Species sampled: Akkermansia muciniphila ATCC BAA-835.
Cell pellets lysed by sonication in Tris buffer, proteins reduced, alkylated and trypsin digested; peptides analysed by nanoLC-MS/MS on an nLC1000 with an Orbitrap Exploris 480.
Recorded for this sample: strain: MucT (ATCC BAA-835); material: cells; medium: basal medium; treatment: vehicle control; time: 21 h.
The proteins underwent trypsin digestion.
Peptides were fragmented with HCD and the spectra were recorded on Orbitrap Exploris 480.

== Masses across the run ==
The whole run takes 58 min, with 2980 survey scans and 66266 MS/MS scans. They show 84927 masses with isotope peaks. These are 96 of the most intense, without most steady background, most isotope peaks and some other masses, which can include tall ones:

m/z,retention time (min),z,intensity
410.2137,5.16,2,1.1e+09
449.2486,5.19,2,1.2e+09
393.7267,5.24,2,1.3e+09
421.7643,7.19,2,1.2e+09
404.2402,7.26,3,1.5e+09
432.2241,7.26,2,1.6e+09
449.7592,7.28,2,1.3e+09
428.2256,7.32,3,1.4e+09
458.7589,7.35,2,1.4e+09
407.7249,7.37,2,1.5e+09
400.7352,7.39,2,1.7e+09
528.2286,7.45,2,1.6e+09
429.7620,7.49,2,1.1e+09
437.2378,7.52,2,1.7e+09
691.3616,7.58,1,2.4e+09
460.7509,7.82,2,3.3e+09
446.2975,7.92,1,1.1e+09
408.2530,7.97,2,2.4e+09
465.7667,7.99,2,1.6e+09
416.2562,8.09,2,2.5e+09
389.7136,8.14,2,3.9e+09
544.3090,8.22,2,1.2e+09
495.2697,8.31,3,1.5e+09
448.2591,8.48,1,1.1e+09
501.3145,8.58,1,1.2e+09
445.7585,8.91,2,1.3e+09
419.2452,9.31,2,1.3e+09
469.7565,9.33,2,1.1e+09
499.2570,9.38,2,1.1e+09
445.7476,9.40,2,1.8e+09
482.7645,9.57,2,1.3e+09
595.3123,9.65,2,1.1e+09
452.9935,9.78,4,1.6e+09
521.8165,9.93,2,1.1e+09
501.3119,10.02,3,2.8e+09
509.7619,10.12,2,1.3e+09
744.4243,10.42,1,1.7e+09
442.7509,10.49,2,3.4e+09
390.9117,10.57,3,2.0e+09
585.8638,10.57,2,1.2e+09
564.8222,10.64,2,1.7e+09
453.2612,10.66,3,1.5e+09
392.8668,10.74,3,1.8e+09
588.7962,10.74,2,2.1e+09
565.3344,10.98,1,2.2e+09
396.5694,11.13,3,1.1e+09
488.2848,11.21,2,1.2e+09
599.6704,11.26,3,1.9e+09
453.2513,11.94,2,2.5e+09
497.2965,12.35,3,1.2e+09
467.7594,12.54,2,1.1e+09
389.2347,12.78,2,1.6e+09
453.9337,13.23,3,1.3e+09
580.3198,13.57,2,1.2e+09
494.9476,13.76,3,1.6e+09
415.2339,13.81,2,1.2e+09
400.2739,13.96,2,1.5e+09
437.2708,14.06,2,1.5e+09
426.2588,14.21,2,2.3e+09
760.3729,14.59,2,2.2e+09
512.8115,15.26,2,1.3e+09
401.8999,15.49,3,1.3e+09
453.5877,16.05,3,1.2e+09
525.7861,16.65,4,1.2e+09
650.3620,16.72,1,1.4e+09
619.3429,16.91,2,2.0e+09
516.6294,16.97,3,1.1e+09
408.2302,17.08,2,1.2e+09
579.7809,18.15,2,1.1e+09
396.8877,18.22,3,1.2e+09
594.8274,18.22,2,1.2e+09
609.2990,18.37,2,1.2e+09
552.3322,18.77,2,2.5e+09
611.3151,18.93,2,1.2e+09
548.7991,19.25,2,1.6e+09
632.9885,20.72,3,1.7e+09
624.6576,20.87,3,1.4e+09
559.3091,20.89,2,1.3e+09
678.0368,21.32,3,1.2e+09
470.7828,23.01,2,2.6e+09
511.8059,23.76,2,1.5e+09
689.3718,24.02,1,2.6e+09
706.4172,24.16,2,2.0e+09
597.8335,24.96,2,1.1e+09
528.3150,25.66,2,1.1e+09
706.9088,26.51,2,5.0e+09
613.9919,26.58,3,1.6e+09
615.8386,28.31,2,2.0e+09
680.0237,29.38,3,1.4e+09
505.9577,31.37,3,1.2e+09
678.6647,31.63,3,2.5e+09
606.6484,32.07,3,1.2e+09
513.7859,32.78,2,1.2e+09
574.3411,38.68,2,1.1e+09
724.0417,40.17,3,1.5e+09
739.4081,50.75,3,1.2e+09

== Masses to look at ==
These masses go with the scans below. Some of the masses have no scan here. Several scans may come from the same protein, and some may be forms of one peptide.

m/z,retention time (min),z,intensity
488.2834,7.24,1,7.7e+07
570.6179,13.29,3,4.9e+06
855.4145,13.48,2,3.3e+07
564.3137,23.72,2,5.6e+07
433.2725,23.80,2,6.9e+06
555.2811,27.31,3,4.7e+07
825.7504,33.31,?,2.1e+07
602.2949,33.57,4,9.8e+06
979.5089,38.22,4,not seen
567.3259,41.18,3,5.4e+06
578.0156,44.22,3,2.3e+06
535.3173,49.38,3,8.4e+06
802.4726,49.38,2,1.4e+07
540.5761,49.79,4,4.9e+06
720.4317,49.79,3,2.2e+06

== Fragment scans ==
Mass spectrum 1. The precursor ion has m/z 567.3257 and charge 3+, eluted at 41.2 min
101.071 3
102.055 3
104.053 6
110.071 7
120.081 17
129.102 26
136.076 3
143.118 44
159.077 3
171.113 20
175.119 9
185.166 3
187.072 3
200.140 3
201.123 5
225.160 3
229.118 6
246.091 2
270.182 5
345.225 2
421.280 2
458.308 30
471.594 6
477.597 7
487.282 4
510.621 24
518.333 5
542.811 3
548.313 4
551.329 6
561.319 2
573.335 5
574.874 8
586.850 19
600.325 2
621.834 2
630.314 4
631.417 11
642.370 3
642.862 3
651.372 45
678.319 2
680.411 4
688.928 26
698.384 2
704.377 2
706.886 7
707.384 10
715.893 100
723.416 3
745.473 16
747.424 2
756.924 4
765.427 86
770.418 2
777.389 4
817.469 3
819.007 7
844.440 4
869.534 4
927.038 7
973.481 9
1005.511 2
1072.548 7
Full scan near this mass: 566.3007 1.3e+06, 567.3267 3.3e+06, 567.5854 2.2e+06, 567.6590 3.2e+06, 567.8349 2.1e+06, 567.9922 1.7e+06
Fragment annotation: y1 +R = 175.119 | y3 +GI = 345.225 | y4 +L = 458.308 | y5 +D = 573.335 | y6 +M = 704.377 | y8++ +RL = 487.282 | y9++ +K = 551.329 | y10++ +A = 586.850 | y11++ +E = 651.372 | y12++ +E = 715.893 | y12+++ = 477.597 | y13++ +V = 765.427 | y13+++ = 510.621 | y14+++ +L = 548.313 | b2 +GL = 171.113 | b3 +V = 270.182 | b11++ = 621.834 | b13++ +LG = 706.886 | y11-H2O++ = 642.370 | y11-NH3++ = 642.862 | y12-NH3++ = 707.384 | a2 = 143.118 | prec-H2O+++ = 561.319 | internal AK = 200.140 | internal VE-CO = 201.123 | internal VE = 229.118 | E immonium = 102.055 | M immonium = 104.053
Putative IDs: {"GLVEEAKRLMDLGIR": "confident, 99%"}

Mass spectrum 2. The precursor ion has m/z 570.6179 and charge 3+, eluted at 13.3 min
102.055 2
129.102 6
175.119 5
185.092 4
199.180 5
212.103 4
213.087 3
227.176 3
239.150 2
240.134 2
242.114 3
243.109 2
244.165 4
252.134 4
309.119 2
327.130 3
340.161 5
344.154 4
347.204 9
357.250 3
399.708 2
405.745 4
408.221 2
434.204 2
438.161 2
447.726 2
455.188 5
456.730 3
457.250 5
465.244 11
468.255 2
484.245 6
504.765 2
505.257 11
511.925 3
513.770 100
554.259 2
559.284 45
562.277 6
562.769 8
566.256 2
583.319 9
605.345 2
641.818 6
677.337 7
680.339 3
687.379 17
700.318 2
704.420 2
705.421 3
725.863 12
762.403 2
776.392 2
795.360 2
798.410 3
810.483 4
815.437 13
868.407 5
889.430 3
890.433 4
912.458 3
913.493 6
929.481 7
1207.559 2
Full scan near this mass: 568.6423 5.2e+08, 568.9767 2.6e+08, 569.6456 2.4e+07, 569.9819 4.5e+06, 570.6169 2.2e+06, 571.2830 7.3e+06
Fragment annotation: y2 +PK = 244.165 | y5 +PQN = 583.319 | y10++ = 641.818 | y11++ +A = 677.337 | y12++ +P = 725.863 | y12+++ = 484.245 | y13++ +T = 776.392 | y1-H2O = 129.102 | y4-H2O = 468.255 | y6-H2O = 680.339 | b3-H2O = 242.114 | b8-NH3++ = 434.204 | b11-NH3 = 1207.559
Putative IDs: {"ASTPAWNRQDPQNPK": "probable, 90%"}

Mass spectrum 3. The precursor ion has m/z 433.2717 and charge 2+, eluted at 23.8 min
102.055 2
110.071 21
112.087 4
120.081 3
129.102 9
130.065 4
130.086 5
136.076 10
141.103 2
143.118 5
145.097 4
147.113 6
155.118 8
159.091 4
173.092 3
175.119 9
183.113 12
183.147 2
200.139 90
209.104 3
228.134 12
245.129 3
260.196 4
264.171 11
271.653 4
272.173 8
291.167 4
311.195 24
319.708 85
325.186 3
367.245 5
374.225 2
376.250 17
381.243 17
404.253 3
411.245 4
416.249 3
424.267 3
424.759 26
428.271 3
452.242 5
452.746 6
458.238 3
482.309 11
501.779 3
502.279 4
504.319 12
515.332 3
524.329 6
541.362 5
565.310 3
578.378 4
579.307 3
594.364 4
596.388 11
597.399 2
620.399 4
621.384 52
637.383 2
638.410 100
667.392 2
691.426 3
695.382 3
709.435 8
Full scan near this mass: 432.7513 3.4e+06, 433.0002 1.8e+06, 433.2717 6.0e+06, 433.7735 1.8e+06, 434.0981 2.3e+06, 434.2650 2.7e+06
Fragment annotation: y1 +R = 175.119 | y2 +P = 272.173 | y3 +R = 428.271 | y4 +I = 541.362 | y5 +P = 638.410 | y5++ = 319.708 | y6++ +L = 376.250 | b2 +NL = 228.134 | b3 +P = 325.186 | b6 +IRP = 691.426 | y3-NH3 = 411.245 | y4-NH3 = 524.329 | y5-NH3 = 621.384 | y5-NH3++ = 311.195 | a2 = 200.139 | prec-H2O++ = 424.267 | prec-NH3++ = 424.759 | internal PIR = 367.245 | R-NH3 immonium = 112.087
Putative IDs: {"NLPIRPR": "confident, 99%"}

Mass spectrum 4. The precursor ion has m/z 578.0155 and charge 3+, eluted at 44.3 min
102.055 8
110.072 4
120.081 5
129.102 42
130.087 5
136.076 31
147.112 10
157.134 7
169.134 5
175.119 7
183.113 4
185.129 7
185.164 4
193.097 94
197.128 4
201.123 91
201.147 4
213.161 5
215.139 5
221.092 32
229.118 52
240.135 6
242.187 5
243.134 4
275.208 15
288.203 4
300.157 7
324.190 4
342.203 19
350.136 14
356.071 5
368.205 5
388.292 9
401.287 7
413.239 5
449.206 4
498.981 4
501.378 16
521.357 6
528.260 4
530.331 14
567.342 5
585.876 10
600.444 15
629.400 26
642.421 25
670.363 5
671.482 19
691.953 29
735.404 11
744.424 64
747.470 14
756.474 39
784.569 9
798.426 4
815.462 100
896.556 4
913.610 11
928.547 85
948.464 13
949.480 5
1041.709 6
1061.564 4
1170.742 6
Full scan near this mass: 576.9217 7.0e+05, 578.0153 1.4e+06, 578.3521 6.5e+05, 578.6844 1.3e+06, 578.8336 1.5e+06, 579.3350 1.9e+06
Fragment annotation: y1 +K = 147.112 | y2 +K = 275.208 | y3 +L = 388.292 | y4 +L = 501.378 | y5 +V = 600.444 | y6 +A = 671.482 | y7 +L = 784.569 | y8 +E = 913.610 | y9 +K = 1041.709 | y9++ = 521.357 | y10 +E = 1170.742 | y10++ = 585.876 | y11++ +L = 642.421 | y12++ +V = 691.953 | y13++ +E = 756.474 | b2 +GY = 221.092 | b3 +E = 350.136 | b4 +V = 449.206 | b8 = 948.464 | b9 +L = 1061.564 | y1-H2O = 129.102 | y1-NH3 = 130.087 | y13-H2O++ = 747.470 | a2 = 193.097 | E immonium = 102.055 | Y immonium = 136.076
Putative IDs: {"GYEVLEKELAVLLKK": "confident, 99%"}
Likely interfering peptide: DILADVELLR, charge 2, m/z 578.83; its peaks: y1 = 175.119 | b2 = 229.118 | y2 = 288.203 | b3 = 342.203 | y3 = 401.287 | b4 = 413.239 | y4 = 530.331 | y5 = 629.400 | y6 = 744.424 | y7 = 815.462 | y8 = 928.547

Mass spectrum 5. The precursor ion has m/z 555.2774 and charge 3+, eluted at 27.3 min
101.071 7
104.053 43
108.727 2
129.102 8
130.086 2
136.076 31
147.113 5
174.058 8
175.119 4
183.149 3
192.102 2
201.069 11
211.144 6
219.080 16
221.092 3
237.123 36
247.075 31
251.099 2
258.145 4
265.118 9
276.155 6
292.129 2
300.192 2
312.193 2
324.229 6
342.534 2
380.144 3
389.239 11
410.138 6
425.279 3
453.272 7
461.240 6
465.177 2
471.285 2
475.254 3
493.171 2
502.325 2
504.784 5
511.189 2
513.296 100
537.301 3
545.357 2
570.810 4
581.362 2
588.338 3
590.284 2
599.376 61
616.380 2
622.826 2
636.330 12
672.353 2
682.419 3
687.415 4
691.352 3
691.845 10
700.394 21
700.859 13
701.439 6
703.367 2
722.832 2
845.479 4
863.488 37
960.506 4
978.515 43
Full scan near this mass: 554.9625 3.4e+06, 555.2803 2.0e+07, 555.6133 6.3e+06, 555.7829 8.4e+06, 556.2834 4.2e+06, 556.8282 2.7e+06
Fragment annotation: y1 +R = 175.119 | y9++ = 513.296 | y10++ +D = 570.810 | y11++ +M = 636.330 | b2 +TY = 265.118 | y9-NH3++ = 504.784 | y12-H2O++ = 691.352 | y12-NH3++ = 691.845 | a2 = 237.123 | Q immonium = 101.071 | M immonium = 104.053 | Y immonium = 136.076
Putative IDs: {"TYQMDPGNIREALR": "probable, 90%"}

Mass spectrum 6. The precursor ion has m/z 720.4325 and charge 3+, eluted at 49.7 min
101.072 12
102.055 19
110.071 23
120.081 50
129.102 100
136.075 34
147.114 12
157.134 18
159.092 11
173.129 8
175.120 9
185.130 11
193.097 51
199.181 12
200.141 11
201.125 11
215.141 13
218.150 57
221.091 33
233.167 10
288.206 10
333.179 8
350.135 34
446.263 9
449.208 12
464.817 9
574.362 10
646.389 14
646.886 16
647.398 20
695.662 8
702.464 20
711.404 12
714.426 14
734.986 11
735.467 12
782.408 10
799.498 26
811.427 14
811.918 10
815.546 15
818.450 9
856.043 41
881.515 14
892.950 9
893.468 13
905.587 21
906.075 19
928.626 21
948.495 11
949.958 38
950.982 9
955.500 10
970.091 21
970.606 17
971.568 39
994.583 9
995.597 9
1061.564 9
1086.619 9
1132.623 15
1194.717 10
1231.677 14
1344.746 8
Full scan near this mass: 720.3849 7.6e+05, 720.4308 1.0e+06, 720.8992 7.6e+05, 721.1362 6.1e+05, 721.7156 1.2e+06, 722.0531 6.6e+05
Fragment annotation: y1 +K = 147.114 | y2 +A = 218.150 | y3 +D = 333.179 | y4 +I = 446.263 | y5 +K = 574.362 | y6 +K = 702.464 | y7 +L = 815.546 | y8 +L = 928.626 | y8++ = 464.817 | y13++ = 734.986 | y14++ +E = 799.498 | y15++ +L = 856.043 | y16++ +V = 905.587 | y17++ +E = 970.091 | b2 +GY = 221.091 | b3 +E = 350.135 | b4 +V = 449.208 | b9 = 1061.564 | b11 +AV = 1231.677 | b12 +L = 1344.746 | b17++ = 971.568 | y1-H2O = 129.102 | y2-H2O = 200.141 | y2-NH3 = 201.125 | a2 = 193.097 | prec-H2O+++ = 714.426 | internal LA-CO = 157.134 | internal LA = 185.130 | E immonium = 102.055 | Y immonium = 136.075
Putative IDs: {"GYEVLEKELAVLLKKIDAK": "possible, 50%", "GYEVLEKELAVLLKKLDAK": "possible, 50%"}

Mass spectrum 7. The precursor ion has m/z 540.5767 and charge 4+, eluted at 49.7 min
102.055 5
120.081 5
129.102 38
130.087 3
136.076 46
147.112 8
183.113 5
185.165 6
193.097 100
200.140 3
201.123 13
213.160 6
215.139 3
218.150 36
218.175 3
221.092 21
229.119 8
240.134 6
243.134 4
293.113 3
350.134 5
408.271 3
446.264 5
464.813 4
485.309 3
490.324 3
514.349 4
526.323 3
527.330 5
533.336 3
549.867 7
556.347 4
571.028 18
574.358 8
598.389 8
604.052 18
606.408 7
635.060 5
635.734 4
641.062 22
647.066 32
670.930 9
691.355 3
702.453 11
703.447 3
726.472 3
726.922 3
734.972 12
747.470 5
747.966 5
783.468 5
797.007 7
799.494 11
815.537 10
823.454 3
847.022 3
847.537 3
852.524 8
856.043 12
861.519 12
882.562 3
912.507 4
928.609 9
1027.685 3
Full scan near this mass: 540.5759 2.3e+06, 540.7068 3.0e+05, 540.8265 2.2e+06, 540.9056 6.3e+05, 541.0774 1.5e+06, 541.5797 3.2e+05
Fragment annotation: y1 +K = 147.112 | y2 +A = 218.150 | y4 +ID = 446.264 | y5 +K = 574.358 | y6 +K = 702.453 | y7 +L = 815.537 | y7++ = 408.271 | y8 +L = 928.609 | y8++ = 464.813 | y9 +V = 1027.685 | y9++ = 514.349 | y10++ +A = 549.867 | y11++ +L = 606.408 | y12++ +E = 670.930 | y13++ +K = 734.972 | y13+++ = 490.324 | y14++ +E = 799.494 | y14+++ = 533.336 | y15++ +L = 856.043 | y15+++ = 571.028 | y16+++ +V = 604.052 | y17+++ +E = 647.066 | b2 +GY = 221.092 | b3 +E = 350.134 | y1-H2O = 129.102 | y1-NH3 = 130.087 | y2-H2O = 200.140 | y2-NH3 = 201.123 | y5-H2O = 556.347 | y13-NH3++ = 726.472 | y15-H2O++ = 847.022 | y15-NH3++ = 847.537 | a2 = 193.097 | internal VL-CO = 185.165 | internal VL = 213.160 | internal LE-CO = 215.139 | internal EV = 229.119 | internal LE = 243.134 | internal YE = 293.113 | internal KKID = 485.309 | E immonium = 102.055 | Y immonium = 136.076
Putative IDs: {"GYEVLEKELAVLLKKIDAK": "possible, 45%", "GYEVLEKELAVLLKKLDAK": "possible, 45%"}

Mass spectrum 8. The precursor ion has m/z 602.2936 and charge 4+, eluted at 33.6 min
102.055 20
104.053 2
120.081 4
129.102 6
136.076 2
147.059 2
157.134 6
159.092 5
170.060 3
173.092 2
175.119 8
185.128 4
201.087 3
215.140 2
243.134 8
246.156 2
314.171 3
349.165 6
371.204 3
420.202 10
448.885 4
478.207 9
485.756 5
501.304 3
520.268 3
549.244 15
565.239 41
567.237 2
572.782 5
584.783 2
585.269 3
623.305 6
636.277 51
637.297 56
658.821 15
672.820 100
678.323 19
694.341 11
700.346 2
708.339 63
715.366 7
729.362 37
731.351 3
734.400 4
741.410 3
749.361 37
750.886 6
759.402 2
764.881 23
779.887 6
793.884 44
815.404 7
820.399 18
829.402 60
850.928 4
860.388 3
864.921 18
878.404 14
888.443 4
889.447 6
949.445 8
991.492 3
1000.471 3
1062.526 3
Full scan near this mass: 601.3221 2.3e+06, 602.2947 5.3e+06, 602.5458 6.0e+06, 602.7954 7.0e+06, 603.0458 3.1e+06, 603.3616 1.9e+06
Fragment annotation: no assignments
Putative IDs: no peptide assigned

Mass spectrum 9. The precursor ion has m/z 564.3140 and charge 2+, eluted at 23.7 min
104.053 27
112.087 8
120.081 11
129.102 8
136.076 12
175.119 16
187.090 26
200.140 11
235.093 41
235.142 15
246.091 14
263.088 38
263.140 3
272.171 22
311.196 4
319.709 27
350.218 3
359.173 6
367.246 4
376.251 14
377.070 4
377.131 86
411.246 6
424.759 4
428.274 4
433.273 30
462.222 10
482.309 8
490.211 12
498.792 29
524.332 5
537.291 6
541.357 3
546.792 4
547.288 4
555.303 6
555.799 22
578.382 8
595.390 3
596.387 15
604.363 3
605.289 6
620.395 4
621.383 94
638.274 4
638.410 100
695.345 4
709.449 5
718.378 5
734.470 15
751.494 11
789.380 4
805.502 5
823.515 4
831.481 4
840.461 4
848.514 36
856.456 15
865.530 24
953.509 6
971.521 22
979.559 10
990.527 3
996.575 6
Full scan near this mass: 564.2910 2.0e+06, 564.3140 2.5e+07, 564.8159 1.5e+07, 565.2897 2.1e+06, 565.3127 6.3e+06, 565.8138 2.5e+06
Relative to scan 3, this peptide measures about 262.08 Da heavier. Recurring here: scan 3's y1, y2, y3, y4, y5, y5++ and y6++. Moved by the same mass: that scan's b2 to 490.211 (b4 here), b6 to 953.509 (b8 here).
Fragment annotation: y1 +R = 175.119 | y2 +P = 272.171 | y3 +R = 428.274 | y4 +I = 541.357 | y5 +P = 638.410 | y5++ = 319.709 | y6 +L = 751.494 | y6++ = 376.251 | y7 +N = 865.530 | y7++ = 433.273 | y8 +M = 996.575 | y8++ = 498.792 | b2 +MM = 263.088 | b3 +N = 377.131 | b4 +L = 490.211 | b7 +PIR = 856.456 | b8 +P = 953.509 | y3-NH3 = 411.246 | y4-NH3 = 524.332 | y5-NH3 = 621.383 | y5-NH3++ = 311.196 | y6-NH3 = 734.470 | y7-NH3 = 848.514 | y7-NH3++ = 424.759 | y8-NH3 = 979.559 | a2 = 235.093 | a4 = 462.222 | prec-H2O++ = 555.303 | prec-NH3++ = 555.799 | internal MN = 246.091 | internal MNL = 359.173 | internal PIR = 367.246 | M immonium = 104.053 | R-NH3 immonium = 112.087
Putative IDs: {"MMNLPIRPR": "confident, 99%"}

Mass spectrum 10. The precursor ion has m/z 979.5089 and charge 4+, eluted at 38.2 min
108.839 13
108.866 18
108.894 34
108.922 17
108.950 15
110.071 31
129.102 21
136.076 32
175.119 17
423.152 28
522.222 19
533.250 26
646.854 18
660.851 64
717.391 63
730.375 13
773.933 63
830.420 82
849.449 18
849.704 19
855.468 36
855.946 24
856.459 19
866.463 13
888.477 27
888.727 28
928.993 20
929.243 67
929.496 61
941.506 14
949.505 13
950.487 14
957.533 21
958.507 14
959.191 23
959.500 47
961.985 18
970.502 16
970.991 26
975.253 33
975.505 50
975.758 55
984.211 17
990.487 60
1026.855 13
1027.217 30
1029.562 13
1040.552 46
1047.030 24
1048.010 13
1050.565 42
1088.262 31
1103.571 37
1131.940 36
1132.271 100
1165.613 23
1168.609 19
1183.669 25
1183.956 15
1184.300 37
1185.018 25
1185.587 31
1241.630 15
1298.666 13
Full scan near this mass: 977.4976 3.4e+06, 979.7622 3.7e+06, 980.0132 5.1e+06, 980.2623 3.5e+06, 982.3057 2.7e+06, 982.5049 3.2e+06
Fragment annotation: y1 +R = 175.119 | y5 = 533.250 | y8 +PSL = 830.420 | y10 +PI = 1040.552 | y11 +Q = 1168.609 | y21++ = 1103.571 | y23++ +IY = 1241.630 | b9 = 957.533 | b12++ +PEH = 660.851 | b13++ +L = 717.391 | b14++ +I = 773.933 | b15++ +Y = 855.468 | b11-H2O = 1165.613 | prec-NH3++++ = 975.253 | H immonium = 110.071 | Y immonium = 136.076 | prec-NH3++++ isotope = 975.505 | prec-NH3++++ 2nd isotope = 975.758
Putative IDs: {"GLIRETSLSPEHLIYPVFVHEGTGNQPIPSLPGCTR": "probable, 90%"}

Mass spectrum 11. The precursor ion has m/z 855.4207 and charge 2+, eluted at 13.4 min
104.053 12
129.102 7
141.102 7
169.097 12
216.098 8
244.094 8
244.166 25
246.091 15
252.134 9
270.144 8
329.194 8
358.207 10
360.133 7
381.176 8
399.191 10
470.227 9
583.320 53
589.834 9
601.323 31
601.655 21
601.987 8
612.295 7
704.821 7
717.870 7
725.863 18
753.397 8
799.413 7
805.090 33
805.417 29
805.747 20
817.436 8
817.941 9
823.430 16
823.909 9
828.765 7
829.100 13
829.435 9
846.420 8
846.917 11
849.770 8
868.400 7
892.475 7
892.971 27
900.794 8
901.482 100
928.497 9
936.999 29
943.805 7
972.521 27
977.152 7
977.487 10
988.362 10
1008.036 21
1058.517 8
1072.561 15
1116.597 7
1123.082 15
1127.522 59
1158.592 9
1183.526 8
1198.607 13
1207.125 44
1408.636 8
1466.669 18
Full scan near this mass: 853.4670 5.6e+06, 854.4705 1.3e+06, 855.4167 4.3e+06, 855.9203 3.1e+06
Same neutral mass as scan 2, at another charge and at about the same time. The peaks in common include that scan's y2, y5 and y12++.
Fragment annotation: y2 +PK = 244.166 | y3 +N = 358.207 | y5 +PQ = 583.320 | y12++ = 725.863 | b10 = 1127.522 | b13 +PQN = 1466.669 | y1-H2O = 129.102 | prec-H2O++ = 846.420 | internal TPA-H2O = 252.134 | internal TPA = 270.144 | prec-H2O++ isotope = 846.917
Putative IDs: {"ASTPAWNRQDPQNPK": "probable, 90%"}

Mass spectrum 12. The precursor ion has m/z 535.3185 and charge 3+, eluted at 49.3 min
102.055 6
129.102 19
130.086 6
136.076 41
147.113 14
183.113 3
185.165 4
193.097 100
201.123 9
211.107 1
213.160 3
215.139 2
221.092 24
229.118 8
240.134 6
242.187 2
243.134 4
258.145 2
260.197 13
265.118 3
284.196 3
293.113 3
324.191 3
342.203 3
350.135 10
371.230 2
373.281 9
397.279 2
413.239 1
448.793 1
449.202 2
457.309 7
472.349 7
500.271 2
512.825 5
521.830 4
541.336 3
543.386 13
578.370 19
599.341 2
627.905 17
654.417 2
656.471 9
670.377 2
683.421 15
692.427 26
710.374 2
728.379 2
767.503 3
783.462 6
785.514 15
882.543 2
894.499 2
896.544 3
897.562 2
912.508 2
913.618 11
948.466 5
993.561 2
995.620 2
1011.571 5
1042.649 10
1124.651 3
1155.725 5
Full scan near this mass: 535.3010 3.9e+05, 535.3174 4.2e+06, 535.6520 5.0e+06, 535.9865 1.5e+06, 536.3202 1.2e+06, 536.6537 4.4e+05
Relative to scan 4, the neutral mass is about 128.09 Da lighter. The peaks in common include scan 4's b2, b3, b4, b8 and y1. Moved by the same mass: that scan's y3 to 260.197 (y2 here), y4 to 373.281 (y3 here), y5 to 472.349 (y4 here), y6 to 543.386 (y5 here), y7 to 656.471 (y6 here).
Fragment annotation: y1 +K = 147.113 | y2 +L = 260.197 | y3 +L = 373.281 | y4 +V = 472.349 | y5 +A = 543.386 | y6 +L = 656.471 | y7 +E = 785.514 | y8++ +K = 457.309 | y9 +E = 1042.649 | y9++ = 521.830 | y10 +L = 1155.725 | y10++ = 578.370 | y11++ +V = 627.905 | y12++ +E = 692.427 | b2 +GY = 221.092 | b3 +E = 350.135 | b4 +V = 449.202 | b8 = 948.466 | y1-H2O = 129.102 | y1-NH3 = 130.086 | y2-H2O = 242.187 | y7-H2O = 767.503 | y8-NH3++ = 448.793 | y9-H2O++ = 512.825 | y12-H2O++ = 683.421 | a2 = 193.097 | internal VL-CO = 185.165 | internal EV-CO = 201.123 | internal EV-H2O = 211.107 | internal VL = 213.160 | internal LE-CO = 215.139 | internal EV = 229.118 | internal EK-H2O = 240.134 | internal LE = 243.134 | internal EK = 258.145 | internal YE-CO = 265.118 | internal LAV = 284.196 | internal YE = 293.113 | internal EVL-H2O = 324.191 | internal EVL = 342.203 | internal LEK = 371.230 | internal LAVL = 397.279 | internal ELAV = 413.239 | internal LEKE = 500.271 | E immonium = 102.055 | Y immonium = 136.076
Putative IDs: {"GYEVLEKELAVLLK": "confident, 99%"}

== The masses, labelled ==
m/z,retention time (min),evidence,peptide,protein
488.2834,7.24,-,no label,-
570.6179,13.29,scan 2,ASTPAWNRQDPQNPK,Sulfatase-modifying factor enzyme-like domain-containing protein (B2UQT6)
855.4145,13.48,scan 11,ASTPAWNRQDPQNPK,Sulfatase-modifying factor enzyme-like domain-containing protein (B2UQT6)
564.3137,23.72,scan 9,MMNLPIRPR,Delta-aminolevulinic acid dehydratase (B2UMJ2)
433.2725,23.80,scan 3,NLPIRPR,Delta-aminolevulinic acid dehydratase (B2UMJ2)
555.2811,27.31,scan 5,TYQMDPGNIREALR,Delta-aminolevulinic acid dehydratase (B2UMJ2)
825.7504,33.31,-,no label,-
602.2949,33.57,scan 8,no label,-
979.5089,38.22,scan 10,GLIRETSLSPEHLIYPVFVHEGTGNQPIPSLPGCTR,Delta-aminolevulinic acid dehydratase (B2UMJ2)
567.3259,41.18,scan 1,GLVEEAKRLMDLGIR,Delta-aminolevulinic acid dehydratase (B2UMJ2)
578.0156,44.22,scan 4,GYEVLEKELAVLLKK,Lipolytic protein G-D-S-L family (B2ULI0)
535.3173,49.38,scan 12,GYEVLEKELAVLLK,Lipolytic protein G-D-S-L family (B2ULI0)
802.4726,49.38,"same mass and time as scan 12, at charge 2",GYEVLEKELAVLLK,Lipolytic protein G-D-S-L family (B2ULI0)
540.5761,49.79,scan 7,GYEVLEKELAVLLKKIDAK (I or L uncertain),Lipolytic protein G-D-S-L family (B2ULI0)
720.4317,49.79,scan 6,GYEVLEKELAVLLKKIDAK (I or L uncertain),Lipolytic protein G-D-S-L family (B2ULI0)

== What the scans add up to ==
- Scans 1, 3, 5, 9 and 10: 5 peptides of Delta-aminolevulinic acid dehydratase (Amuc_1730, B2UMJ2). These scans cover residues 1-9, 19-54, 59-73 and 225-238 of its 331 residues.
- Scans 4, 6, 7 and 12: 3 peptides of Lipolytic protein G-D-S-L family (Amuc_1546, B2ULI0). These scans cover residues 233-251 of its 262 residues.